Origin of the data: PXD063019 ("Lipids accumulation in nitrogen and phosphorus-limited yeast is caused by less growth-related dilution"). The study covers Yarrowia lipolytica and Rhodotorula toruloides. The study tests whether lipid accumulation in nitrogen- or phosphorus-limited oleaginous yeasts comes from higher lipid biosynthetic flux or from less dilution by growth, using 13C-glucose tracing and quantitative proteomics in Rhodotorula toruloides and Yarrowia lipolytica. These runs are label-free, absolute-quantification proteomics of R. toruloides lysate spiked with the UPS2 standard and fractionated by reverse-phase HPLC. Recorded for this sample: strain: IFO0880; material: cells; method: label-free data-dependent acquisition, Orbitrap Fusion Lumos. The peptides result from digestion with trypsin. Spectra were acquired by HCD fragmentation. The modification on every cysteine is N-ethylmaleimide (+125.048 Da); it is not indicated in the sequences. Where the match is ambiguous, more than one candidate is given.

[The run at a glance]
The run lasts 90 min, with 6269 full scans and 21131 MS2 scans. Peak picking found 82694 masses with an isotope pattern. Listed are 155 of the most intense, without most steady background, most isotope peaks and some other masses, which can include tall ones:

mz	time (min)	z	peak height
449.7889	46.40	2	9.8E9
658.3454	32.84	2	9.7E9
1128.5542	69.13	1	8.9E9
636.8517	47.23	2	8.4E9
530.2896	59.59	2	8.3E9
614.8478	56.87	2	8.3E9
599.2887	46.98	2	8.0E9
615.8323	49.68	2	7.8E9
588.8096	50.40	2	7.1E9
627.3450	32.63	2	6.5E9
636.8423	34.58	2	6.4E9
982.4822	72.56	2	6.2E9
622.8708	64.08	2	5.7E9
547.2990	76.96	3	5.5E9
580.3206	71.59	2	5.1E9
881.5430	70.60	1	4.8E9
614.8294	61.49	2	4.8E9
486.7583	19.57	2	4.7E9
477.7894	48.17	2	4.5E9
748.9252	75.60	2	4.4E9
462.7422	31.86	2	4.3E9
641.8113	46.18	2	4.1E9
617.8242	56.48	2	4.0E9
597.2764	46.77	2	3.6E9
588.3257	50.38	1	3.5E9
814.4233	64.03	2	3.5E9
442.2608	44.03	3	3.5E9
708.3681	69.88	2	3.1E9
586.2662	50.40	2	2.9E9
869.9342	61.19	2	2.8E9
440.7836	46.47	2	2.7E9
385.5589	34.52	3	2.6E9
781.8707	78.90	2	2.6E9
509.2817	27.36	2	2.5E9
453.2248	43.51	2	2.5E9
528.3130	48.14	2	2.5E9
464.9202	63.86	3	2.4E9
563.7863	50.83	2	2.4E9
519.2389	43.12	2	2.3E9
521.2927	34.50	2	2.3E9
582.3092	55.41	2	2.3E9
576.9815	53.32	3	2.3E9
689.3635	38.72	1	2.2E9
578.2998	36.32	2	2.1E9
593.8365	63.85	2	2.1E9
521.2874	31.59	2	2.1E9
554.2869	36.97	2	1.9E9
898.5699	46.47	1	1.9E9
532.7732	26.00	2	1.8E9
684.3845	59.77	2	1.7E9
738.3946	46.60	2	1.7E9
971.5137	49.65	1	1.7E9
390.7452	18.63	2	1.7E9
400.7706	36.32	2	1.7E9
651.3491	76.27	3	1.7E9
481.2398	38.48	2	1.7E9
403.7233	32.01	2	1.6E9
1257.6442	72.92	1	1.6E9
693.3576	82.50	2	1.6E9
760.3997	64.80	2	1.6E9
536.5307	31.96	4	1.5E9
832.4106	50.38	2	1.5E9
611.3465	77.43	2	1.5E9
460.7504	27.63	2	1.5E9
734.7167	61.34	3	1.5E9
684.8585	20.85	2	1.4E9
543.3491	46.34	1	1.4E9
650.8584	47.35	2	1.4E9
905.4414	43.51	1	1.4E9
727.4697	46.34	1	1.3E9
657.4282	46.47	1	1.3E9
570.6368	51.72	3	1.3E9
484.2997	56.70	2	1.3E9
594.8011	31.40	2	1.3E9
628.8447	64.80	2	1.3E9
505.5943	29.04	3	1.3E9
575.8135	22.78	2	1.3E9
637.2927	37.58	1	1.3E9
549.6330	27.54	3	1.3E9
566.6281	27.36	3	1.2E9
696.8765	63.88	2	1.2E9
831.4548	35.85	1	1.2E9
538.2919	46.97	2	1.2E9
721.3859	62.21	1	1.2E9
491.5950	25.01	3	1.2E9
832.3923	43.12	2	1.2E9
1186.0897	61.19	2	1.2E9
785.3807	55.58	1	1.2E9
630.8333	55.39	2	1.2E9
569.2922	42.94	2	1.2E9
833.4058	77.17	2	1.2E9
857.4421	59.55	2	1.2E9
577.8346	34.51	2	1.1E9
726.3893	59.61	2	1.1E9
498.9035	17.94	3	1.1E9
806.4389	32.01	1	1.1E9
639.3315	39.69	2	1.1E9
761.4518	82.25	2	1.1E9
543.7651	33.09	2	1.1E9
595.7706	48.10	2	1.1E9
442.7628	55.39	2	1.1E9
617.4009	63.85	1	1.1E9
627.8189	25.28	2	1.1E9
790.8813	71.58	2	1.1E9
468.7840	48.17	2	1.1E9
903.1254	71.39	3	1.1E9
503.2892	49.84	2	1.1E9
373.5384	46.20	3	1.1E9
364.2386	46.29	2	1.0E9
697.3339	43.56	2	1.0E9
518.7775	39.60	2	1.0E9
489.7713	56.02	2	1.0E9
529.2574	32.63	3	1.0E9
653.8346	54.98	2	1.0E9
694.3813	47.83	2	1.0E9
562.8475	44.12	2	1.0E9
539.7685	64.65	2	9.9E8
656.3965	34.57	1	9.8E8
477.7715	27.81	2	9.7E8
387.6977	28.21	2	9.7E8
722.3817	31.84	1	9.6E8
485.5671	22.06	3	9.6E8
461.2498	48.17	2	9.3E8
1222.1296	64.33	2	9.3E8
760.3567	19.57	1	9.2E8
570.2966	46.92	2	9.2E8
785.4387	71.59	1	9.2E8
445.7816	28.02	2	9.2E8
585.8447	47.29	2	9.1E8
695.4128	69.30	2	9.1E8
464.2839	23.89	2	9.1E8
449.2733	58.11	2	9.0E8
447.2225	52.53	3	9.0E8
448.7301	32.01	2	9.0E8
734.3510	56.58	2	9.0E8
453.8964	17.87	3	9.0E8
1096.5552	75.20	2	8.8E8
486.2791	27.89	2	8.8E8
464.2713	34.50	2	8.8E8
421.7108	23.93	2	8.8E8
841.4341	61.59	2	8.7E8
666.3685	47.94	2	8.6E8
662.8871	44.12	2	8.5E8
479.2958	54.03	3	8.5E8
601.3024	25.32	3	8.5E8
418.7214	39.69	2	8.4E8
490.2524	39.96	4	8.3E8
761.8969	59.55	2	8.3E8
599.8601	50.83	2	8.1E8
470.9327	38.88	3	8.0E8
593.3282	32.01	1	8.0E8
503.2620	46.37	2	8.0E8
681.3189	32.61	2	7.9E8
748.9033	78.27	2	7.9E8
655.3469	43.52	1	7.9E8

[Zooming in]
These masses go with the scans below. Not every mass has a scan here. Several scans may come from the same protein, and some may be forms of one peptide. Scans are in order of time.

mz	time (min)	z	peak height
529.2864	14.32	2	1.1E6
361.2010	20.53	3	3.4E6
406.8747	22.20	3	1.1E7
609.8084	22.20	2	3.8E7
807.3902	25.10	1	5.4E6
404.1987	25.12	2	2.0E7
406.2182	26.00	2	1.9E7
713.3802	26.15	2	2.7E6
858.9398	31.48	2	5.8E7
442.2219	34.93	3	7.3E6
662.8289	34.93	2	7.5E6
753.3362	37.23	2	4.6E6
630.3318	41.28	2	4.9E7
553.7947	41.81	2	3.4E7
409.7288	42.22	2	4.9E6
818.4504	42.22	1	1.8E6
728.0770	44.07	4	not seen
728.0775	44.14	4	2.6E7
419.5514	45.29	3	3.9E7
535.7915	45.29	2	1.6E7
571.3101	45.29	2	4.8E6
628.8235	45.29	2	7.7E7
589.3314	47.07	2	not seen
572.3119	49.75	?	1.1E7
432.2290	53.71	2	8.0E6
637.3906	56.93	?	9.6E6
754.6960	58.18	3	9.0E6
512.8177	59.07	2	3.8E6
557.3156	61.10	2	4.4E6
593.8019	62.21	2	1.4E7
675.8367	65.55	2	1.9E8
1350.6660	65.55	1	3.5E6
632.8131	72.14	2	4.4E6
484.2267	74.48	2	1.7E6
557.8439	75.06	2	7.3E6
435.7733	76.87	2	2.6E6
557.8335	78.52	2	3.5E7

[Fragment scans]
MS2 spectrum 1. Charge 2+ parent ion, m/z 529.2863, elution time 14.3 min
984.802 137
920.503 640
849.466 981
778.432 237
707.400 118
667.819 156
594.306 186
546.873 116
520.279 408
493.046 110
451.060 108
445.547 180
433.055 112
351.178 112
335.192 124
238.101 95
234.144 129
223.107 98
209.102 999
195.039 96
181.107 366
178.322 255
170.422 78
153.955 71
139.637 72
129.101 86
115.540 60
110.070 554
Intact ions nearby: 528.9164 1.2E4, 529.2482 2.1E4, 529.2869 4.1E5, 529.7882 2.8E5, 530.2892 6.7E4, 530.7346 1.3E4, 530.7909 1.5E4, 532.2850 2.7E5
Candidate peptides:
1. HAAALSATTSK - secure
Source protein: Calcium-activated chloride channel-domain containing protein (FGENESH: predicted gene_16.51, A0A0K3CNF5)
Fragment assignments:
110.070	Imm-H
129.101	y1-H2O
181.107	a2
209.102	b2
234.144	y2
335.192	y3
351.178	b4
520.279	precursor-H2O^2
594.306	y6
707.400	y7
778.432	y8
849.466	y9
920.503	y10

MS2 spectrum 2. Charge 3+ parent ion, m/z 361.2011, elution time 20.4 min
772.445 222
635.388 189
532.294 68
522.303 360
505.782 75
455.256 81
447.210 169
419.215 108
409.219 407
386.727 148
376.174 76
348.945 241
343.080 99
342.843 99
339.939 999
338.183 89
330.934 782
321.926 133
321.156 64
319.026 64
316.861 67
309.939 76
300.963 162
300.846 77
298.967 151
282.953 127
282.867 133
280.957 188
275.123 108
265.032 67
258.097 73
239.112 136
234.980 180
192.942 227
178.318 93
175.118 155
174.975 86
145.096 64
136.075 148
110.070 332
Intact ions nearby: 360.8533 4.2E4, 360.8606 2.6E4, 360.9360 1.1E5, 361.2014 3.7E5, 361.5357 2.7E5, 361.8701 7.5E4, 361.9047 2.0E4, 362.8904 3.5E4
Candidate peptides:
1. ATHHILAYR - secure
Source protein: Impact family protein (FGENESH: predicted gene_17.123, A0A0K3CP61)
Fragment assignments:
110.070	Imm-H
136.075	Imm-Y
145.096	a2
175.118	y1
321.156	y2-NH3
338.183	y2
376.174	internal THH
386.727	y6^2
409.219	y3
419.215	a4
447.210	b4
455.256	y7^2
505.782	y8^2
522.303	y4
635.388	y5
772.445	y6

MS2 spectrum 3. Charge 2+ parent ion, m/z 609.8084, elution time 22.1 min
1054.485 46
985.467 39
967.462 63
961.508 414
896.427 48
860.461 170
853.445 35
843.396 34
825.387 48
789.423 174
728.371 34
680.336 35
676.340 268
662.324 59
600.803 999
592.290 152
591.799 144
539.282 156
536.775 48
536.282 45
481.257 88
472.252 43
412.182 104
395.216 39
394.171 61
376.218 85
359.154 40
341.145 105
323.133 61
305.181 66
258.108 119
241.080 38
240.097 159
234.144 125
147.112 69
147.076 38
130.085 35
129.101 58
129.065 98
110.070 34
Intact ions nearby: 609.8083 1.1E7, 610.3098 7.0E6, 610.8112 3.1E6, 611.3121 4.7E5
Candidate peptides:
1. EQTALHYAASK - secure
Source protein: RHTO0S13e03554g1_1 (RHTO0S_13e03554g, A0A061BGA7)
Fragment assignments:
110.070	Imm-H
129.101	y1-H2O
130.085	y1-NH3
147.112	y1
234.144	y2
240.097	b2-H2O
241.080	b2-NH3
258.108	b2
305.181	y3
341.145	b3-H2O
359.154	b3
376.218	y4
395.216	y7^2
412.182	b4-H2O
472.252	y9-H2O^2
481.257	y9^2
536.282	y10-H2O^2
536.775	y10-NH3^2
539.282	y5
600.803	precursor-H2O^2
662.324	b6-H2O
676.340	y6
680.336	b6
789.423	y7
825.387	b7-H2O
843.396	b7
860.461	y8
896.427	b8-H2O
961.508	y9
967.462	b9-H2O
985.467	b9
1054.485	b10-H2O

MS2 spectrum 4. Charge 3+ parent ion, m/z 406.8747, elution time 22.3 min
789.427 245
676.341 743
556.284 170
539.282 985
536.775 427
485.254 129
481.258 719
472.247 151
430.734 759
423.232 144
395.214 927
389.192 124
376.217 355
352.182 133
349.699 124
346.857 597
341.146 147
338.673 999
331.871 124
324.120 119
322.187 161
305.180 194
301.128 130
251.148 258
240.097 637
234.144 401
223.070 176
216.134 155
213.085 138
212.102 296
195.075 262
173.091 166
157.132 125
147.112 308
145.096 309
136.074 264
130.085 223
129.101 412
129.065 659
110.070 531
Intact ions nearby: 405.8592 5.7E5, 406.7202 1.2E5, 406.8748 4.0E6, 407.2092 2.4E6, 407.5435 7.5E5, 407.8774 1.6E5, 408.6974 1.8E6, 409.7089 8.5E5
Same neutral mass as scan 3, in a different charge state and at about the same time. The peaks in common include scan 3's y2, y3, y4, y5, y6, y7, y7^2 and y9^2.
Candidate peptides:
1. EQTALHYAASK - secure
Source protein: RHTO0S13e03554g1_1 (RHTO0S_13e03554g, A0A061BGA7)
Fragment assignments:
110.070	Imm-H
129.101	y1-H2O
130.085	y1-NH3
136.074	Imm-Y
145.096	internal TA-CO
147.112	y1
173.091	internal TA
216.134	y2-H2O
234.144	y2
240.097	b2-H2O
251.148	internal LH
301.128	internal HY
305.180	y3
322.187	internal ALH
338.673	y6^2
341.146	b3-H2O
376.217	y4
395.214	y7^2
423.232	internal TALH
430.734	y8^2
472.247	y9-H2O^2
481.258	y9^2
536.775	y10-NH3^2
539.282	y5
676.341	y6
789.427	y7

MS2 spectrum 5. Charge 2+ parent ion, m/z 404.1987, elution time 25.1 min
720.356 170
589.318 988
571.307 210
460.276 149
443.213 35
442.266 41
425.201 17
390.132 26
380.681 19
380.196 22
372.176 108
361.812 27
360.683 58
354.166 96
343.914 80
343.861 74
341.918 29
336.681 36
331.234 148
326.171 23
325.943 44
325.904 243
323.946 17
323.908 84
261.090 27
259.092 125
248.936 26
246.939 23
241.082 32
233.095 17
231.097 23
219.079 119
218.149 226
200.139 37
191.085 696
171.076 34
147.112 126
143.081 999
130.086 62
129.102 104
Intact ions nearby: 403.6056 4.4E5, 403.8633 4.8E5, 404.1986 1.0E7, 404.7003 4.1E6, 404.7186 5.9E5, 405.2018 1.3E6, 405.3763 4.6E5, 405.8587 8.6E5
Candidate peptides:
1. SMEELAK - secure
Source protein: ribose-phosphate diphosphokinase (RHTO0S_04e01794g, A0A061AWN5)
Fragment assignments:
129.102	y1-H2O
130.086	y1-NH3
147.112	y1
191.085	a2
200.139	y2-H2O
218.149	y2
219.079	b2
231.097	internal EE-CO
233.095	internal ME-CO
241.082	internal EE-H2O
259.092	internal EE
261.090	internal ME
331.234	y3
354.166	internal EEL-H2O
360.683	y6^2
372.176	internal EEL
390.132	internal MEE
442.266	y4-H2O
443.213	internal EELA
460.276	y4
571.307	y5-H2O
589.318	y5
720.356	y6

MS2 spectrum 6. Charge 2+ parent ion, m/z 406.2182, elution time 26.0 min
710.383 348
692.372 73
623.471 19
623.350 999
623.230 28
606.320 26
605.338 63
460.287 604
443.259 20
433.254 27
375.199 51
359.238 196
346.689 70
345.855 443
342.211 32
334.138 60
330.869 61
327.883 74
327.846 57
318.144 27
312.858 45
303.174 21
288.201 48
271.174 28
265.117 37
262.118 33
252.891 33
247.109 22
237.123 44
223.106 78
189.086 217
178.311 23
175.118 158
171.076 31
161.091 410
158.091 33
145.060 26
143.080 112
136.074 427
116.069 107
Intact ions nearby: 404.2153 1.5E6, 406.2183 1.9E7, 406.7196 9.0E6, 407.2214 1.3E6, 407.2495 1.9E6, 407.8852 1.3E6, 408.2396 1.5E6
Candidate peptides:
1. TSYTALR - secure
Source protein: BY PROTMAP: gi|472585579|gb|EMS23130.1| nucleoprotein TPR [Rhodosporidium toruloides NP11] gi|647400737|emb|CDR46462.1| RHTO0S12e04720g1_1 [Rhodosporidium toruloides] (FGENESH: predicted gene_14.70, A0A0K3CLX6)
Fragment assignments:
136.074	Imm-Y
158.091	y1-NH3
161.091	a2
171.076	b2-H2O
175.118	y1
189.086	b2
237.123	internal YT-CO
247.109	internal YT-H2O
265.117	internal YT
271.174	y2-NH3
288.201	y2
303.174	y5-H2O^2
334.138	b3-H2O
342.211	y3-NH3
346.689	y6-H2O^2
359.238	y3
443.259	y4-NH3
460.287	y4
605.338	y5-H2O
606.320	y5-NH3
623.350	y5
692.372	y6-H2O
710.383	y6

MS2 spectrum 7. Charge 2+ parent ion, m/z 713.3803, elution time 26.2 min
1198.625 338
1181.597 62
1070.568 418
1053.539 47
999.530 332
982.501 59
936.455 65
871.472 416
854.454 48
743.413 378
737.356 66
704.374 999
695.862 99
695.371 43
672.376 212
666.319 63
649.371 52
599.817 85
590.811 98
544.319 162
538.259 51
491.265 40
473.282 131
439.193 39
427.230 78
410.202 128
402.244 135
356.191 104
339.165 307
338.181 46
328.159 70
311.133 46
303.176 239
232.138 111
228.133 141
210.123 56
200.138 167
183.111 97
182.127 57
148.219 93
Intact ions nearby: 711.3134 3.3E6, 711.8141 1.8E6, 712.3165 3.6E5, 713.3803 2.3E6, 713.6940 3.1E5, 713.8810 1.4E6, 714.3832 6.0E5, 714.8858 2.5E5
Candidate peptides:
1. QVQAQQAQAAVAGR - secure
Source protein: Cyclin-like domain-containing protein (FGENESH: predicted gene_1.3, A0A0K3C665)
Fragment assignments:
200.138	a2
210.123	b2-H2O
228.133	b2
232.138	y2
303.176	y3
328.159	internal QAQ
338.181	b3-H2O
339.165	b3-NH3
356.191	b3
402.244	y4
410.202	b4-NH3
427.230	b4
473.282	y5
538.259	b5-NH3
544.319	y6
599.817	y12^2
666.319	b6-NH3
672.376	y7
704.374	precursor-H2O^2
737.356	b7-NH3
743.413	y8
871.472	y9
936.455	b9-NH3
982.501	y10-NH3
999.530	y10
1053.539	y11-NH3
1070.568	y11
1181.597	y12-NH3
1198.625	y12

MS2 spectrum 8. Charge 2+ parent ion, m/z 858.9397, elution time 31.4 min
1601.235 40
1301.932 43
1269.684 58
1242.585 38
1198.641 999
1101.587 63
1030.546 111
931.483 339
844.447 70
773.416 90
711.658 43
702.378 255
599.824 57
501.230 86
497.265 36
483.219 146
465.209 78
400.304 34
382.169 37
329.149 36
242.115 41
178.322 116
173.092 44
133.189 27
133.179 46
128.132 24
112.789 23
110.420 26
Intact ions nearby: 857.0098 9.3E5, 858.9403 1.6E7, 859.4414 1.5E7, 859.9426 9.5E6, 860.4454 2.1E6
Candidate peptides:
1. TASTSAPAVSAAPAATGGTK - probable
Source protein: Uncharacterized protein (AAT19DRAFT_13996, A0A2T0AAD6)
Fragment assignments:
173.092	b2
242.115	b3-H2O
501.230	b6-H2O
599.824	y14^2
702.378	y8
773.416	y9
844.447	y10
931.483	y11
1030.546	y12
1101.587	y13
1198.641	y14
1269.684	y15

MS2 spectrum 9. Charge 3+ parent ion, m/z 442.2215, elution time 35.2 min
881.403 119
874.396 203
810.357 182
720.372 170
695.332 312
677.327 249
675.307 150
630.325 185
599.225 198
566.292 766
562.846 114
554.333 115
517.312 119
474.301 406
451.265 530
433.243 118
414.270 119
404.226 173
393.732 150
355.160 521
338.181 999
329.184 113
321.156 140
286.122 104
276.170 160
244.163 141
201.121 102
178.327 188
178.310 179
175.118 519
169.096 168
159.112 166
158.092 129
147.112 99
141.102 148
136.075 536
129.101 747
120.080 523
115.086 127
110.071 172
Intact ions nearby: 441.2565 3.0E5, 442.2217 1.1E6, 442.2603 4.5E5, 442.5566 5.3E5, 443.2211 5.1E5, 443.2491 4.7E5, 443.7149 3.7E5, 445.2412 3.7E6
Candidate peptides:
1. FKPAADEDIYR - secure
Source protein: BY PROTMAP: gi|647399608|emb|CDR44506.1| RHTO0S09e05138g1_1 [Rhodosporidium toruloides] (FGENESH: predicted gene_11.134, A0A0K3CM68)
Fragment assignments:
120.080	Imm-F
136.075	Imm-Y
141.102	internal PA-CO
158.092	y1-NH3
169.096	internal PA
175.118	y1
276.170	b2
321.156	y2-NH3
338.181	y2
355.160	internal PAAD
451.265	y3
566.292	y4
599.225	internal PAADED
630.325	b6
677.327	y5-H2O
695.332	y5
810.357	y6
874.396	b8
881.403	y7

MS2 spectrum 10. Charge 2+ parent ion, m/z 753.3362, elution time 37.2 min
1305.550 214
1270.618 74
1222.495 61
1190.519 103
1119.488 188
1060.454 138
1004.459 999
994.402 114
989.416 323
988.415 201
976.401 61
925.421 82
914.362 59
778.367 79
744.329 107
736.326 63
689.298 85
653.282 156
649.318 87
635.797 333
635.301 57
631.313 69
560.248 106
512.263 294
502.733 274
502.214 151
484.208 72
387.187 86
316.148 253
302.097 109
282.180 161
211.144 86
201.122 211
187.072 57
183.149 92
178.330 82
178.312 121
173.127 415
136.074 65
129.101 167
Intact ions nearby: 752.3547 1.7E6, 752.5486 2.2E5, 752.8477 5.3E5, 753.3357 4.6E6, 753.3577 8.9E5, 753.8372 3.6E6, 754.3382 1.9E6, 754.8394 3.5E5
Candidate peptides: unidentified

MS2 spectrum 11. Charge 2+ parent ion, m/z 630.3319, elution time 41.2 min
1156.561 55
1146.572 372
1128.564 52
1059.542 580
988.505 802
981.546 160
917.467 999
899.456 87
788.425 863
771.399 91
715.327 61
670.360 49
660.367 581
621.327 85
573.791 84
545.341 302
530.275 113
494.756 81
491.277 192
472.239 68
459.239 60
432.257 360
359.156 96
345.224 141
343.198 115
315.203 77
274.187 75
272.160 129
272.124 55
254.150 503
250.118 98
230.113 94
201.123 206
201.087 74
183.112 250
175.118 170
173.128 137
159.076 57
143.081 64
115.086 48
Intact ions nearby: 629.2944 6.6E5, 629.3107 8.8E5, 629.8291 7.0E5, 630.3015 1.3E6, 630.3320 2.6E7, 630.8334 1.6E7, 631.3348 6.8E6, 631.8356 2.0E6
Candidate peptides:
1. LSAAEQDLSAVR - secure
Source protein: BY PROTMAP: gi|472585579|gb|EMS23130.1| nucleoprotein TPR [Rhodosporidium toruloides NP11] gi|647400737|emb|CDR46462.1| RHTO0S12e04720g1_1 [Rhodosporidium toruloides] (FGENESH: predicted gene_14.70, A0A0K3CLX6)
Fragment assignments:
115.086	internal AA-CO
143.081	internal AA
159.076	internal SA
173.128	a2
175.118	y1
183.112	b2-H2O
201.087	internal AE
201.123	b2
230.113	internal SAA
254.150	b3-H2O
272.124	internal AAE
272.160	b3
274.187	y2
315.203	a4
343.198	b4
345.224	y3
359.156	internal SAAE
432.257	y4
459.239	y8^2
472.239	b5
494.756	y9^2
530.275	y10^2
545.341	y5
573.791	y11^2
621.327	precursor-H2O^2
660.367	y6
715.327	b7
771.399	y7-NH3
788.425	y7
899.456	y8-H2O
917.467	y8
988.505	y9
1059.542	y10
1128.564	y11-H2O
1146.572	y11

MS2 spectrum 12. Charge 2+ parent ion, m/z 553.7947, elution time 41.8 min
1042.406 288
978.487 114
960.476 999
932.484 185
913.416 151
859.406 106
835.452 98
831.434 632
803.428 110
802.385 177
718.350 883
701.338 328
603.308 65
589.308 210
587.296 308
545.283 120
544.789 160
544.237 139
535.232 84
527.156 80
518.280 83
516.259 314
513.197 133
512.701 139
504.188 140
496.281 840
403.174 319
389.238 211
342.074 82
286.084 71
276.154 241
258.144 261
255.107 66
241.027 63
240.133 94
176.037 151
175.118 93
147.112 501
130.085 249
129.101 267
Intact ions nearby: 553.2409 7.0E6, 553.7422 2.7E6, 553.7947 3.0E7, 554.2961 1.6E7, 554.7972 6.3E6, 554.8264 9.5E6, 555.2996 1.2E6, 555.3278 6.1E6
Candidate peptides:
1. DRFAVELEK - secure
Source protein: Uncharacterized protein (AAT19DRAFT_13996, A0A2T0AAD6)
Fragment assignments:
129.101	y1-H2O
130.085	y1-NH3
147.112	y1
255.107	b2-NH3
258.144	y2-H2O
276.154	y2
389.238	y3
496.281	y8^2
518.280	y4
544.789	precursor-H2O^2
545.283	precursor-NH3^2
589.308	b5
718.350	b6
831.434	b7
835.452	y7
932.484	a8
960.476	b8

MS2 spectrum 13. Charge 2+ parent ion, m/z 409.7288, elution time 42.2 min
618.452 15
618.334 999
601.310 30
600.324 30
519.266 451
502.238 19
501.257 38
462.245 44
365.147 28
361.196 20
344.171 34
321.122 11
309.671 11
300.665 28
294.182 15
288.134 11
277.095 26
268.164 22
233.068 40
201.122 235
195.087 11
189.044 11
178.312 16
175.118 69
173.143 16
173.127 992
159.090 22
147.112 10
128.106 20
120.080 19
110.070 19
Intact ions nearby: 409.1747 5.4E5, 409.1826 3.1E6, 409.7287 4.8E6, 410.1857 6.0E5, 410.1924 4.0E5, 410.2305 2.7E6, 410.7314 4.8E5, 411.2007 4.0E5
Candidate peptides:
1. SIVGTWR - probable
Source protein: BY PROTMAP: gi|647399608|emb|CDR44506.1| RHTO0S09e05138g1_1 [Rhodosporidium toruloides] (FGENESH: predicted gene_11.134, A0A0K3CM68)
Fragment assignments:
159.090	Imm-W
173.127	a2
175.118	y1
201.122	b2
288.134	internal TW
300.665	y5-H2O^2
309.671	y5^2
344.171	y2-NH3
361.196	y2
462.245	y3
501.257	y4-H2O
502.238	y4-NH3
519.266	y4
600.324	y5-H2O
601.310	y5-NH3
618.334	y5

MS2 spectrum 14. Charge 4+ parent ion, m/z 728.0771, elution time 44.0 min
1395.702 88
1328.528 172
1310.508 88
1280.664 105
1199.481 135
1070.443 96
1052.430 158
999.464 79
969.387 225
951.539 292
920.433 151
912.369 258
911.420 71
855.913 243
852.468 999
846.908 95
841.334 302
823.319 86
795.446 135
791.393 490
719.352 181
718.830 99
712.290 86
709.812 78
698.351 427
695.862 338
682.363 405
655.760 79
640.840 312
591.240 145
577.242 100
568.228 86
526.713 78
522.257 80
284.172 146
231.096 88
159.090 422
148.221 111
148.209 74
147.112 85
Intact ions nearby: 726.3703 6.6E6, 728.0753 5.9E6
Candidate peptides:
1. VEDHSGSEAGTEEWDGGSQVGLGNNLHK - secure
Source protein: C2 domain-containing protein (AAT19DRAFT_9158, A0A2T0AJF6)
Fragment assignments:
147.112	y1
159.090	Imm-W
231.096	internal TE
284.172	y2
526.713	b11-H2O^2
568.228	b5
591.240	b12-H2O^2
640.840	y13^2
655.760	b13-H2O^2
682.363	y6
698.351	y14^2
712.290	b7
791.393	y15^2
795.446	y7
823.319	b8-H2O
841.334	b8
846.908	y16-H2O^2
852.468	y8
855.913	y16^2
911.420	y17-H2O^2
912.369	b9
920.433	y17^2
951.539	y9
969.387	b10
999.464	y19^2
1052.430	b11-H2O
1070.443	b11
1199.481	b12
1280.664	y13
1310.508	b13-H2O
1328.528	b13
1395.702	y14

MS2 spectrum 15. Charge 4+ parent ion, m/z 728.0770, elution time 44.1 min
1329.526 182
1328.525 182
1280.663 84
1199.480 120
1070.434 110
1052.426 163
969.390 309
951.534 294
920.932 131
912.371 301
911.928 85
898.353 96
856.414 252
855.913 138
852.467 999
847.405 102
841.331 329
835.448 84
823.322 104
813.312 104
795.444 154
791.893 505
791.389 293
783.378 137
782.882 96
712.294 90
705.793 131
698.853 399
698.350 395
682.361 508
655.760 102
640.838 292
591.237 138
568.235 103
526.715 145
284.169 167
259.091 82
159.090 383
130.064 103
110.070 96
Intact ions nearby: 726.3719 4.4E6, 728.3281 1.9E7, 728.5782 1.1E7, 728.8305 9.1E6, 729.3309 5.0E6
Same precursor as scan 14 and at about the same time. Recurring here: that scan's y7, y8, y9, y13, y13^2, y14^2, y15^2 and y16^2.
Candidate peptides:
1. VEDHSGSEAGTEEWDGGSQVGLGNNLHK - secure
Source protein: C2 domain-containing protein (AAT19DRAFT_9158, A0A2T0AJF6)
Fragment assignments:
110.070	Imm-H
159.090	Imm-W
259.091	internal EE
284.169	y2
526.715	b11-H2O^2
568.235	b5
591.237	b12-H2O^2
640.838	y13^2
655.760	b13-H2O^2
682.361	y6
698.350	y14^2
698.853	y14^2+i
712.294	b7
782.882	y15-NH3^2
783.378	y15-NH3^2+i
791.389	y15^2
791.893	y15^2+i
795.444	y7
823.322	b8-H2O
835.448	y8-NH3
841.331	b8
847.405	y16-NH3^2
852.467	y8
855.913	y16^2
856.414	y16^2+i
912.371	b9
951.534	y9
969.390	b10
1052.426	b11-H2O
1070.434	b11
1199.480	b12
1280.663	y13
1328.525	b13
1329.526	b13+i

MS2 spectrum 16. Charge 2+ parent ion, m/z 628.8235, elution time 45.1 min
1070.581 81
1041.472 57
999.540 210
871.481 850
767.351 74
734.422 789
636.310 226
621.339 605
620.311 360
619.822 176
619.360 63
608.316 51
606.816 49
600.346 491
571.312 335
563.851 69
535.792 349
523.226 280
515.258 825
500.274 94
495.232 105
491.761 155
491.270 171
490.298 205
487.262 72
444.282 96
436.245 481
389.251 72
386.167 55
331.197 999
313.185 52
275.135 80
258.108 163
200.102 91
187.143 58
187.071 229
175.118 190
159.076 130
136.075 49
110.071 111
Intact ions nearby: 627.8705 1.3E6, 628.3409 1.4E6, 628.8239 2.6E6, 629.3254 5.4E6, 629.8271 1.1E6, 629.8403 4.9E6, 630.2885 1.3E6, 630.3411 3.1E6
Candidate peptides:
1. DAAQHLMTTLR - secure
Source protein: Uncharacterized protein (FGENESH: predicted gene_12.288, A0A0K3CNK1)
Fragment assignments:
110.071	Imm-H
159.076	a2
175.118	y1
187.071	b2
200.102	internal AQ
258.108	b3
386.167	b4
389.251	y3
436.245	y7^2
490.298	y4
491.270	y8-H2O^2
491.761	y8-NH3^2
495.232	a5
500.274	y8^2
523.226	b5
535.792	y9^2
571.312	y10^2
608.316	a6
619.822	precursor-H2O^2
620.311	precursor-NH3^2
621.339	y5
636.310	b6
734.422	y6
767.351	b7
871.481	y7
999.540	y8
1070.581	y9

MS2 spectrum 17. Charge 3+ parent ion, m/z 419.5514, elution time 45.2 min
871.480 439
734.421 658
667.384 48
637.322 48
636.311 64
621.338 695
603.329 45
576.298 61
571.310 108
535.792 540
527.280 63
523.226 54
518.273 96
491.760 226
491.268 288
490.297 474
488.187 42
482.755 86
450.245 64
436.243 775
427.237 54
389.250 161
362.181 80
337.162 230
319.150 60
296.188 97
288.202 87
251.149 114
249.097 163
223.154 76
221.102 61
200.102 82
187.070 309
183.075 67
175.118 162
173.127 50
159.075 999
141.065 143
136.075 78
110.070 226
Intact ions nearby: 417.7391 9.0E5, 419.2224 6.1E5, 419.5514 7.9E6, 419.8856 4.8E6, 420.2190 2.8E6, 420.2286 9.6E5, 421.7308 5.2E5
Same neutral mass as scan 16, at another charge and at about the same time. Recurring here: that scan's y3, y4, y5, y6, y7, y7^2, y9^2 and y10^2.
Candidate peptides:
1. DAAQHLMTTLR - secure
Source protein: Uncharacterized protein (FGENESH: predicted gene_12.288, A0A0K3CNK1)
Fragment assignments:
110.070	Imm-H
159.075	a2
175.118	y1
187.070	b2
200.102	internal AQ
223.154	internal HL-CO
251.149	internal HL
288.202	y2
337.162	internal AQH
389.250	y3
427.237	y7-H2O^2
436.243	y7^2
450.245	internal AQHL
490.297	y4
491.268	y8-H2O^2
491.760	y8-NH3^2
523.226	b5
527.280	y9-NH3^2
535.792	y9^2
571.310	y10^2
603.329	y5-H2O
621.338	y5
636.311	b6
734.421	y6
871.480	y7

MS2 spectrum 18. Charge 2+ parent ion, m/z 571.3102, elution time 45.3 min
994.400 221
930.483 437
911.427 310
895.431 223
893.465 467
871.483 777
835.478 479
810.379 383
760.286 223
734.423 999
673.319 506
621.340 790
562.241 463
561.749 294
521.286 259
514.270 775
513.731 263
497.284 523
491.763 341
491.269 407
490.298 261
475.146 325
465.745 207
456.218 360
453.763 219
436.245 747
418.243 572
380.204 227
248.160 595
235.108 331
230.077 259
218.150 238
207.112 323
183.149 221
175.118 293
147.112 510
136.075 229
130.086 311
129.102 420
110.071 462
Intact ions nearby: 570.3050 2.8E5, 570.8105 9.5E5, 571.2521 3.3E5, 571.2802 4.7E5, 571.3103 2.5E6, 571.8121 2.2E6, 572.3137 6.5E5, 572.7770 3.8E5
Relative to scan 17, the neutral mass is about 115.03 Da lighter. The two peak together, so the shorter may have broken off the longer in the ion source. The peaks in common include scan 17's y1, y4, y5, y6, y7 and y7^2. Shifted by that mass: that scan's b6 to 521.286 (b5 here).
Candidate peptides:
1. AAQHLMTTLR - secure
Source protein: Uncharacterized protein (FGENESH: predicted gene_12.288, A0A0K3CNK1)
Fragment assignments:
110.071	Imm-H
175.118	y1
436.245	y7^2
490.298	y4
491.269	y8-H2O^2
491.763	y8-NH3^2
521.286	b5
621.340	y5
734.423	y6
871.483	y7

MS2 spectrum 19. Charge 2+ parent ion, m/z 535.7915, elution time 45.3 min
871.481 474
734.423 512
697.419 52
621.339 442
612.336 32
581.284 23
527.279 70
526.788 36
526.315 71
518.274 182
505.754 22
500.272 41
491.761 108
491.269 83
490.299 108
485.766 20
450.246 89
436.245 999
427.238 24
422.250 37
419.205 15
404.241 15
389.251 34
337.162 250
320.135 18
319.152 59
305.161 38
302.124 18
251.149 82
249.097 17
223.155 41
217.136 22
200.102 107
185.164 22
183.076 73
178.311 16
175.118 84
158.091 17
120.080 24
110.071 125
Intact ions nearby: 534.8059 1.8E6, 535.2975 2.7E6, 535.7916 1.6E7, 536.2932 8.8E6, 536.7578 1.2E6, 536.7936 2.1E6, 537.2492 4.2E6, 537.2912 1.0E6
Relative to scan 18, the neutral mass is about 71.04 Da lighter. The two peak together, so the shorter may have broken off the longer in the ion source. The peaks in common include scan 18's y1, y4, y5, y6, y7 and y7^2. Shifted by that mass: scan 18's b5 to 450.246 (b4 here).
Candidate peptides:
1. AQHLMTTLR - secure
Source protein: Uncharacterized protein (FGENESH: predicted gene_12.288, A0A0K3CNK1)
Fragment assignments:
110.071	Imm-H
158.091	y1-NH3
175.118	y1
183.076	b2-NH3
200.102	b2
223.155	internal HL-CO
251.149	internal HL
319.152	b3-H2O
320.135	b3-NH3
337.162	b3
389.251	y3
422.250	a4
427.238	y7-H2O^2
436.245	y7^2
450.246	b4
490.299	y4
491.269	y8-H2O^2
491.761	y8-NH3^2
500.272	y8^2
526.788	precursor-H2O^2
527.279	precursor-NH3^2
581.284	b5
621.339	y5
734.423	y6
871.481	y7

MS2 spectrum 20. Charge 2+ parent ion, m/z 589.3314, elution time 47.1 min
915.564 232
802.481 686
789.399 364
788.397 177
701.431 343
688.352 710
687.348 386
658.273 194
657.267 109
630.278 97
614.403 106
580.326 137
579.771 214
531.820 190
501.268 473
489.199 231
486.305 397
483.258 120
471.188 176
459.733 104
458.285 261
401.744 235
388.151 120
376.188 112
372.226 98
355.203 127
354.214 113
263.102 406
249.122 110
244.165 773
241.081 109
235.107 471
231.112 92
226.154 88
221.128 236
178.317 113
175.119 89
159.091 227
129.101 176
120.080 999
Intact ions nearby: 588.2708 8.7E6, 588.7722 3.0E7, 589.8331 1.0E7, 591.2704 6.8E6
Candidate peptides:
1. DFLTSKPTLR - secure
Source protein: BY PROTMAP: gi|647399608|emb|CDR44506.1| RHTO0S09e05138g1_1 [Rhodosporidium toruloides] (FGENESH: predicted gene_11.134, A0A0K3CM68)
Fragment assignments:
120.080	Imm-F
175.119	y1
226.154	internal KP
235.107	a2
263.102	b2
372.226	y3-NH3
376.188	b3
401.744	y7^2
458.285	y8^2
486.305	y4
531.820	y9^2
580.326	precursor-H2O^2
614.403	y5
701.431	y6
802.481	y7
915.564	y8

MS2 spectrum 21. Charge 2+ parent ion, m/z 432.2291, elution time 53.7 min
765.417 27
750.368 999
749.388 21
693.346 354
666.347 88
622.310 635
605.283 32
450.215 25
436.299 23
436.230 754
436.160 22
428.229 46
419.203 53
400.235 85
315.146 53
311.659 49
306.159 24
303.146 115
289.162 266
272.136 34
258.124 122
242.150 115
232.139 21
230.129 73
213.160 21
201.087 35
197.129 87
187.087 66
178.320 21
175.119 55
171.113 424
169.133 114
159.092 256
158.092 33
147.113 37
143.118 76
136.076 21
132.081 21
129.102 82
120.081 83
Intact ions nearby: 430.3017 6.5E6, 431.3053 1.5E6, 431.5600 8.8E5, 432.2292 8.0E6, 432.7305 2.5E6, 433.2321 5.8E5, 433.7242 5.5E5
Candidate peptides:
1. LGAWFGGR - secure
Source protein: Pseudouridine synthase (AAT19DRAFT_12663, A0A2T0AGX4)
Fragment assignments:
120.081	Imm-F
143.118	a2
158.092	y1-NH3
159.092	Imm-W
171.113	b2
175.119	y1
230.129	internal AW-CO
232.139	y2
242.150	b3
258.124	internal AW
272.136	y3-NH3
289.162	y3
303.146	y5-NH3^2
311.659	y5^2
315.146	internal GAW
400.235	a4
419.203	y4-NH3
428.229	b4
436.230	y4
605.283	y5-NH3
622.310	y5
693.346	y6
750.368	y7

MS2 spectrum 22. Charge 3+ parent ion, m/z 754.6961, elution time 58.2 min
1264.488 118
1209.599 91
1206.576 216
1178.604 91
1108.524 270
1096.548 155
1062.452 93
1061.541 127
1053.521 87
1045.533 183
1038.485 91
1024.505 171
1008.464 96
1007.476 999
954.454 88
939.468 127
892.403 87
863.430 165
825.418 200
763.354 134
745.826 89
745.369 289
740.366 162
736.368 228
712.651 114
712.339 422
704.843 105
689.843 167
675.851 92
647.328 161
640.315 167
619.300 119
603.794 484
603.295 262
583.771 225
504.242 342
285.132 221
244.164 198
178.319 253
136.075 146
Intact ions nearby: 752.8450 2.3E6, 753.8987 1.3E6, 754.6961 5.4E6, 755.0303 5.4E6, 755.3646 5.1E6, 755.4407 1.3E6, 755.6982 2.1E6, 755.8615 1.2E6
Candidate peptides:
1. FHVDNVINNTTPFDQTNGTK - probable
Source protein: FGENESH: predicted gene_16.2 protein (FGENESH: predicted gene_16.2, A0A0K3CRI9)
Fragment assignments:
285.132	b2
504.242	y9^2
619.300	b11-H2O^2
712.339	b6
763.354	y7
825.418	b7
892.403	y8-H2O
939.468	b8
1007.476	y9
1108.524	y10

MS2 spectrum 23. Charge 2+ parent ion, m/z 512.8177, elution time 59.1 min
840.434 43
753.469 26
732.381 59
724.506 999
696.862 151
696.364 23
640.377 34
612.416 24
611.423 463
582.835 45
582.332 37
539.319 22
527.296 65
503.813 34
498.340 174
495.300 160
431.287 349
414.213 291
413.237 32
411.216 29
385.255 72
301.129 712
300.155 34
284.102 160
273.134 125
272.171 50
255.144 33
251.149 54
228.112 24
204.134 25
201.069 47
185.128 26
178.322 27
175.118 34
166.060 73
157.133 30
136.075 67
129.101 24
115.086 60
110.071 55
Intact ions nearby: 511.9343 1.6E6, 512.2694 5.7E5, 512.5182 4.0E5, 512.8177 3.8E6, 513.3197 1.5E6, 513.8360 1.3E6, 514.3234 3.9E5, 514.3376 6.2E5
Candidate peptides:
1. YHLLILPR - secure
Source protein: HIT-like domain-containing protein (AAT19DRAFT_10224, A0A2T0A033)
Fragment assignments:
110.071	Imm-H
136.075	Imm-Y
175.118	y1
251.149	internal HL
255.144	y2-NH3
272.171	y2
273.134	a2
301.129	b2
385.255	y3
414.213	b3
431.287	y7^2
498.340	y4
503.813	precursor-H2O^2
527.296	b4
611.423	y5
640.377	b5
724.506	y6
753.469	b6

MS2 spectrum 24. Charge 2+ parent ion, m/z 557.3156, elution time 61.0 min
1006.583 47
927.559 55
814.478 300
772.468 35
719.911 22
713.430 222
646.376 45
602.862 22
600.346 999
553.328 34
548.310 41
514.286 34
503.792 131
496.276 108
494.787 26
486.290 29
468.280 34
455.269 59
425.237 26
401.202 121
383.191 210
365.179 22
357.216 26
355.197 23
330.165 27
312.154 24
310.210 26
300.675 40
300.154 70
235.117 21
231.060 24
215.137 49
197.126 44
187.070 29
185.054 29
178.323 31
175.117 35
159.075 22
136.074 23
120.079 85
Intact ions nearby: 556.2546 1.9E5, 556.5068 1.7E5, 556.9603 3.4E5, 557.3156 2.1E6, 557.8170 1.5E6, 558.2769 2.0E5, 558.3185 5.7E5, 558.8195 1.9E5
Candidate peptides:
1. ADLTLPQLSR - secure
Source protein: BY PROTMAP: gi|647399608|emb|CDR44506.1| RHTO0S09e05138g1_1 [Rhodosporidium toruloides] (FGENESH: predicted gene_11.134, A0A0K3CM68)
Fragment assignments:
159.075	a2
175.117	y1
187.070	b2
197.126	internal LT-H2O
215.137	internal LT
300.154	b3
300.675	y5^2
312.154	internal DLT-H2O
330.165	internal DLT
357.216	y6^2
383.191	b4-H2O
401.202	b4
486.290	a5
496.276	b5-H2O
514.286	b5
548.310	precursor-H2O^2
600.346	y5
713.430	y6
814.478	y7
927.559	y8

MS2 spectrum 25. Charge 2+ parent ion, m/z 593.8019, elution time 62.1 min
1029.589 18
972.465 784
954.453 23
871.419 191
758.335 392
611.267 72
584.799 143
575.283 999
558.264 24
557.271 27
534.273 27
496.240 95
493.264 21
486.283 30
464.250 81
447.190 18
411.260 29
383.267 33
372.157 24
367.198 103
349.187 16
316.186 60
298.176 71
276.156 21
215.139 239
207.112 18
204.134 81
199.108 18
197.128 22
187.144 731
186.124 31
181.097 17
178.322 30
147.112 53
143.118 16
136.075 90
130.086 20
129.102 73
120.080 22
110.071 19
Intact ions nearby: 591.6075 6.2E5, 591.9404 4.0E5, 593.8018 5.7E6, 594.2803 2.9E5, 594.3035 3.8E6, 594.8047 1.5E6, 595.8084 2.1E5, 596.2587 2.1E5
Candidate peptides:
1. TLTIFDGYEK - secure
Source protein: HIT-like domain-containing protein (AAT19DRAFT_10224, A0A2T0A033)
Fragment assignments:
120.080	Imm-F
129.102	y1-H2O
130.086	y1-NH3
136.075	Imm-Y
147.112	y1
187.144	a2
197.128	b2-H2O
215.139	b2
276.156	y2
298.176	b3-H2O
316.186	b3
411.260	b4-H2O
496.240	y4
534.273	y9-H2O^2
584.799	precursor-H2O^2
611.267	y5
758.335	y6
871.419	y7
954.453	y8-H2O
972.465	y8

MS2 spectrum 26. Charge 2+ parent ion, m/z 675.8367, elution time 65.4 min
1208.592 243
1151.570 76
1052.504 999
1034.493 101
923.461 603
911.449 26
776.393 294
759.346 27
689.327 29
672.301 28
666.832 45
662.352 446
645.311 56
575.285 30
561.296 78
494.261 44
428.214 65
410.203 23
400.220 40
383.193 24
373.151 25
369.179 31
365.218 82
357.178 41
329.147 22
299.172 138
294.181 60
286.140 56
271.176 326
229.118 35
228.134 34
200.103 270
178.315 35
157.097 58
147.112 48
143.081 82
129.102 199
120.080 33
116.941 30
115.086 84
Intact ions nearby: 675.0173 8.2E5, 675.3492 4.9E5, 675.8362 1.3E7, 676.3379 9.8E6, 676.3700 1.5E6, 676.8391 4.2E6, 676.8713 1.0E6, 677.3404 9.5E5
Candidate peptides:
1. AAGVEFNPAEAFK - secure
Source protein: Uncharacterized protein (FGENESH: predicted gene_12.288, A0A0K3CNK1)
Fragment assignments:
115.086	a2
120.080	Imm-F
129.102	y1-H2O
143.081	b2
147.112	y1
157.097	internal GV
200.103	b3
228.134	internal AGV
229.118	internal VE
271.176	a4
286.140	internal GVE
294.181	y2
299.172	b4
357.178	internal AGVE
365.218	y3
369.179	internal PAEA
400.220	a5
410.203	b5-H2O
428.214	b5
494.261	y4
575.285	b6
662.352	y6
666.832	precursor-H2O^2
672.301	b7-NH3
689.327	b7
776.393	y7
923.461	y8
1034.493	y9-H2O
1052.504	y9
1151.570	y10
1208.592	y11

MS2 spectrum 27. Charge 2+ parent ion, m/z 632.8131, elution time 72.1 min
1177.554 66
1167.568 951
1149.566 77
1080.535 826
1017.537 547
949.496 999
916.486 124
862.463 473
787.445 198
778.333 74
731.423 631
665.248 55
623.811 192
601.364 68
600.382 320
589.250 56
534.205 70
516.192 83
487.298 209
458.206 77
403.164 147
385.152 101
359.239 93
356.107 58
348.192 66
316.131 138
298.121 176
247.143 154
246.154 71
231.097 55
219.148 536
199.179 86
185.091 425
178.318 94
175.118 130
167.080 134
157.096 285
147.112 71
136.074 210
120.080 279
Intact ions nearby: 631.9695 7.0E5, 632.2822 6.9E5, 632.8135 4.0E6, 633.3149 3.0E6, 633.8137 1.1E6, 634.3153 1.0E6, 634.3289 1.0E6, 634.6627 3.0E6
Candidate peptides:
1. PSMSMMLQLAR - secure
Source protein: Uncharacterized protein (FGENESH: predicted gene_12.288, A0A0K3CNK1)
Fragment assignments:
157.096	a2
167.080	b2-H2O
175.118	y1
185.091	b2
246.154	y2
298.121	b3-H2O
316.131	b3
359.239	y3
385.152	b4-H2O
403.164	b4
487.298	y4
516.192	b5-H2O
534.205	b5
600.382	y5
623.811	precursor-H2O^2
665.248	b6
731.423	y6
778.333	b7
862.463	y7
949.496	y8
1080.535	y9
1149.566	y10-H2O
1167.568	y10

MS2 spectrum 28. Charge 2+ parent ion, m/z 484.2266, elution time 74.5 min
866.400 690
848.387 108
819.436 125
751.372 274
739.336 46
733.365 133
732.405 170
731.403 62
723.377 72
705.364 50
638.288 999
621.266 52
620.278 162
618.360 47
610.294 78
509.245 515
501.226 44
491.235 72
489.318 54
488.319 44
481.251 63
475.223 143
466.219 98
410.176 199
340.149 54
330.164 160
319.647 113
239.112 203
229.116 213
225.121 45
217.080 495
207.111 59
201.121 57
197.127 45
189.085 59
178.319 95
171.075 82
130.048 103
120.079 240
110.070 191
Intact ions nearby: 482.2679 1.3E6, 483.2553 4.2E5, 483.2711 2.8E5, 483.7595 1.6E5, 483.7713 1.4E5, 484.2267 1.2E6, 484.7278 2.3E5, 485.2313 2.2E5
Candidate peptides:
1. DTLENGYR - uncertain
Source protein: ATP-dependent DNA helicase II subunit 2 (KU80, Q6C7B9, Yarrowia lipolytica), if the peptide is right
Fragment assignments:
189.085	a2
217.080	b2
319.647	y5^2
330.164	b3
475.223	precursor-H2O^2
491.235	y4-H2O
509.245	y4
620.278	y5-H2O
621.266	y5-NH3
638.288	y5
733.365	y6-H2O
751.372	y6

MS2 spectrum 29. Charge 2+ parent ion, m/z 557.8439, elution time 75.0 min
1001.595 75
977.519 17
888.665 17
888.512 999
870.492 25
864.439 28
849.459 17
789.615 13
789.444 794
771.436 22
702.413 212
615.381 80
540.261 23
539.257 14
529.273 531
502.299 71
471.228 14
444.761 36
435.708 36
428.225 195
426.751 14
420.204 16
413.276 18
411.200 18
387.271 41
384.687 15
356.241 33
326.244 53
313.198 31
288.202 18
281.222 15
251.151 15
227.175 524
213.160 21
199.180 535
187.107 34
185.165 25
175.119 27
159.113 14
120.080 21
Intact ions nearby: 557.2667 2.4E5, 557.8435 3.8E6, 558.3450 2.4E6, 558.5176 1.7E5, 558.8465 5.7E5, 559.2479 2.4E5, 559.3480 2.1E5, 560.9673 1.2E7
Candidate peptides:
1. LLVSSLDVLR - secure
Source protein: BY PROTMAP: gi|647399608|emb|CDR44506.1| RHTO0S09e05138g1_1 [Rhodosporidium toruloides] (FGENESH: predicted gene_11.134, A0A0K3CM68)
Fragment assignments:
159.113	internal VS-CO
175.119	y1
185.165	internal LV-CO
187.107	internal VS
199.180	a2
213.160	internal LV
227.175	b2
288.202	y2
326.244	b3
387.271	y3
413.276	b4
444.761	y8^2
502.299	y4
615.381	y5
702.413	y6
771.436	y7-H2O
789.444	y7
888.512	y8
1001.595	y9

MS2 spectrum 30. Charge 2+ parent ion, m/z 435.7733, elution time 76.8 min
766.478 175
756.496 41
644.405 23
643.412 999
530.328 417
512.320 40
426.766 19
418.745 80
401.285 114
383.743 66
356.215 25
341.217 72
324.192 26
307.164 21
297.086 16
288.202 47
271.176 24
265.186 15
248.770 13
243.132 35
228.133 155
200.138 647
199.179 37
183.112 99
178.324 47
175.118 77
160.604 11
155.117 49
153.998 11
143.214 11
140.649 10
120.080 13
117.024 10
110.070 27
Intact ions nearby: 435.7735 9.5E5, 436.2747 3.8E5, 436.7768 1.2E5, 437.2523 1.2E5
Candidate peptides:
1. NLLELLR - secure
Source protein: Impact family protein (FGENESH: predicted gene_17.123, A0A0K3CP61)
Fragment assignments:
175.118	y1
200.138	a2
228.133	b2
243.132	internal LE
271.176	y2-NH3
288.202	y2
324.192	b3-NH3
341.217	b3
356.215	internal LLE
401.285	y3
426.766	precursor-H2O^2
512.320	y4-H2O
530.328	y4
643.412	y5
756.496	y6

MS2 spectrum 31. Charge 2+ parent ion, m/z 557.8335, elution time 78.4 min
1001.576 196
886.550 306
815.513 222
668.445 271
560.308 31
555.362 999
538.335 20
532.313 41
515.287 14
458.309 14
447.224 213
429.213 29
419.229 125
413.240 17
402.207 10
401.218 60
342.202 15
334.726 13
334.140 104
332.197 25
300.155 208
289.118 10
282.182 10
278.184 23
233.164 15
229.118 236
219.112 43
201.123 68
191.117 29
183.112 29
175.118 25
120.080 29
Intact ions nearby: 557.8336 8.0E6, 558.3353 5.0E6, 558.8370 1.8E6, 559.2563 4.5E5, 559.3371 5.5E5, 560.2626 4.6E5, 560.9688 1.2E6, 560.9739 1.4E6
Candidate peptides:
1. IDAFIPALVR - secure
Source protein: BY PROTMAP: gi|647399608|emb|CDR44506.1| RHTO0S09e05138g1_1 [Rhodosporidium toruloides] (FGENESH: predicted gene_11.134, A0A0K3CM68)
Fragment assignments:
120.080	Imm-F
175.118	y1
191.117	internal AF-CO
201.123	a2
219.112	internal AF
229.118	b2
278.184	y5^2
282.182	internal IPA
300.155	b3
332.197	internal AFI
334.140	internal DAF
334.726	y6^2
419.229	a4
429.213	b4-H2O
447.224	b4
458.309	y4
532.313	a5
538.335	y5-NH3
555.362	y5
560.308	b5
668.445	y6
815.513	y7
886.550	y8
1001.576	y9

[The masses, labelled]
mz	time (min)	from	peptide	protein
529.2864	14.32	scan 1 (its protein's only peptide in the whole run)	HAAALSATTSK	Calcium-activated chloride channel-domain containing protein (A0A0K3CNF5) (rests on one peptide)
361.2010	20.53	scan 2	ATHHILAYR	Impact family protein (A0A0K3CP61)
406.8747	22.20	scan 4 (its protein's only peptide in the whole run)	EQTALHYAASK	RHTO0S13e03554g1_1 (A0A061BGA7) (rests on one peptide)
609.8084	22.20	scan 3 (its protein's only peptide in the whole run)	EQTALHYAASK	RHTO0S13e03554g1_1 (A0A061BGA7) (rests on one peptide)
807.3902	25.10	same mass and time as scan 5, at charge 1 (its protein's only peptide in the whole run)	SMEELAK	ribose-phosphate diphosphokinase (A0A061AWN5) (rests on one peptide)
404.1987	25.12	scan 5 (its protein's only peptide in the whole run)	SMEELAK	ribose-phosphate diphosphokinase (A0A061AWN5) (rests on one peptide)
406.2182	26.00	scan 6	TSYTALR	BY PROTMAP: gi|472585579|gb|EMS23130.1| nucleoprotein TPR [Rhodosporidium toruloides NP11] gi|647400737|emb|CDR46462.1| RHTO0S12e04720g1_1 [Rhodosporidium toruloides] (A0A0K3CLX6)
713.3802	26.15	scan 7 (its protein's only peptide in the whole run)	QVQAQQAQAAVAGR	Cyclin-like domain-containing protein (A0A0K3C665) (rests on one peptide)
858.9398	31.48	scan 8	TASTSAPAVSAAPAATGGTK	Uncharacterized protein (A0A2T0AAD6)
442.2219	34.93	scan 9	FKPAADEDIYR	BY PROTMAP: gi|647399608|emb|CDR44506.1| RHTO0S09e05138g1_1 [Rhodosporidium toruloides] (A0A0K3CM68)
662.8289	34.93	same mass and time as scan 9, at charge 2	FKPAADEDIYR	BY PROTMAP: gi|647399608|emb|CDR44506.1| RHTO0S09e05138g1_1 [Rhodosporidium toruloides] (A0A0K3CM68)
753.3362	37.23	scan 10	not assigned	-
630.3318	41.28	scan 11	LSAAEQDLSAVR	BY PROTMAP: gi|472585579|gb|EMS23130.1| nucleoprotein TPR [Rhodosporidium toruloides NP11] gi|647400737|emb|CDR46462.1| RHTO0S12e04720g1_1 [Rhodosporidium toruloides] (A0A0K3CLX6)
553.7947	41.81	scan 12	DRFAVELEK	Uncharacterized protein (A0A2T0AAD6)
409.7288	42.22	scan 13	SIVGTWR	BY PROTMAP: gi|647399608|emb|CDR44506.1| RHTO0S09e05138g1_1 [Rhodosporidium toruloides] (A0A0K3CM68)
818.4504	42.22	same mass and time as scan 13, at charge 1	SIVGTWR	BY PROTMAP: gi|647399608|emb|CDR44506.1| RHTO0S09e05138g1_1 [Rhodosporidium toruloides] (A0A0K3CM68)
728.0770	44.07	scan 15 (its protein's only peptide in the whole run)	VEDHSGSEAGTEEWDGGSQVGLGNNLHK	C2 domain-containing protein (A0A2T0AJF6) (rests on one peptide)
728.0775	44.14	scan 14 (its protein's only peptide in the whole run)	VEDHSGSEAGTEEWDGGSQVGLGNNLHK	C2 domain-containing protein (A0A2T0AJF6) (rests on one peptide)
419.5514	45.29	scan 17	DAAQHLMTTLR	Uncharacterized protein (A0A0K3CNK1)
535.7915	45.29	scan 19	AQHLMTTLR	Uncharacterized protein (A0A0K3CNK1)
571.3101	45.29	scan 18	AAQHLMTTLR	Uncharacterized protein (A0A0K3CNK1)
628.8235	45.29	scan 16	DAAQHLMTTLR	Uncharacterized protein (A0A0K3CNK1)
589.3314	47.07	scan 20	DFLTSKPTLR	BY PROTMAP: gi|647399608|emb|CDR44506.1| RHTO0S09e05138g1_1 [Rhodosporidium toruloides] (A0A0K3CM68)
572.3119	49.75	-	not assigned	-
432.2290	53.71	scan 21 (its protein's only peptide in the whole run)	LGAWFGGR	Pseudouridine synthase (A0A2T0AGX4) (rests on one peptide)
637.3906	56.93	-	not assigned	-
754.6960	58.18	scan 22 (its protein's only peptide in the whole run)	FHVDNVINNTTPFDQTNGTK	FGENESH: predicted gene_16.2 protein (A0A0K3CRI9) (rests on one peptide)
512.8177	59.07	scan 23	YHLLILPR	HIT-like domain-containing protein (A0A2T0A033)
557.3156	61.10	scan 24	ADLTLPQLSR	BY PROTMAP: gi|647399608|emb|CDR44506.1| RHTO0S09e05138g1_1 [Rhodosporidium toruloides] (A0A0K3CM68)
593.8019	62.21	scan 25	TLTIFDGYEK	HIT-like domain-containing protein (A0A2T0A033)
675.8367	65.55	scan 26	AAGVEFNPAEAFK	Uncharacterized protein (A0A0K3CNK1)
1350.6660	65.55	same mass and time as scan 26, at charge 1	AAGVEFNPAEAFK	Uncharacterized protein (A0A0K3CNK1)
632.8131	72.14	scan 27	PSMSMMLQLAR	Uncharacterized protein (A0A0K3CNK1)
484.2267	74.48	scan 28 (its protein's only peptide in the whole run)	DTLENGYR (only a guess)	KU80, if the peptide is right (rests on one peptide)
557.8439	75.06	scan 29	LLVSSLDVLR	BY PROTMAP: gi|647399608|emb|CDR44506.1| RHTO0S09e05138g1_1 [Rhodosporidium toruloides] (A0A0K3CM68)
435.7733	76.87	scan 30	NLLELLR	Impact family protein (A0A0K3CP61)
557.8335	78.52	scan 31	IDAFIPALVR	BY PROTMAP: gi|647399608|emb|CDR44506.1| RHTO0S09e05138g1_1 [Rhodosporidium toruloides] (A0A0K3CM68)

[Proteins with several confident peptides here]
- Scans 2 and 30: 2 peptides of Impact family protein (FGENESH: predicted gene_17.123, A0A0K3CP61). These scans cover residues 79-87 and 115-121 of its 202 residues.
- Scans 6 and 11: 2 peptides of BY PROTMAP: gi|472585579|gb|EMS23130.1| nucleoprotein TPR [Rhodosporidium toruloides NP11] gi|647400737|emb|CDR46462.1| RHTO0S12e04720g1_1 [Rhodosporidium toruloides] (FGENESH: predicted gene_14.70, A0A0K3CLX6). These scans cover residues 41-52 and 130-136 of its 1950 residues.
- Scans 8 and 12: 2 peptides of Uncharacterized protein (AAT19DRAFT_13996, A0A2T0AAD6). These scans cover residues 552-560 and 1043-1062 of its 1822 residues.
- Scans 9, 13, 20, 24, 29 and 31: 6 peptides of BY PROTMAP: gi|647399608|emb|CDR44506.1| RHTO0S09e05138g1_1 [Rhodosporidium toruloides] (FGENESH: predicted gene_11.134, A0A0K3CM68). These scans cover residues 440-449, 2242-2251, 2276-2285, 2826-2832, 3223-3233 and 3286-3295 of its 3720 residues.
- Scans 16, 17, 18, 19, 26 and 27: 5 peptides of Uncharacterized protein (FGENESH: predicted gene_12.288, A0A0K3CNK1). These scans cover residues 124-134 and 140-163 of its 203 residues.
- Scans 23 and 25: 2 peptides of HIT-like domain-containing protein (AAT19DRAFT_10224, A0A2T0A033). These scans cover residues 97-106 and 109-116 of its 295 residues.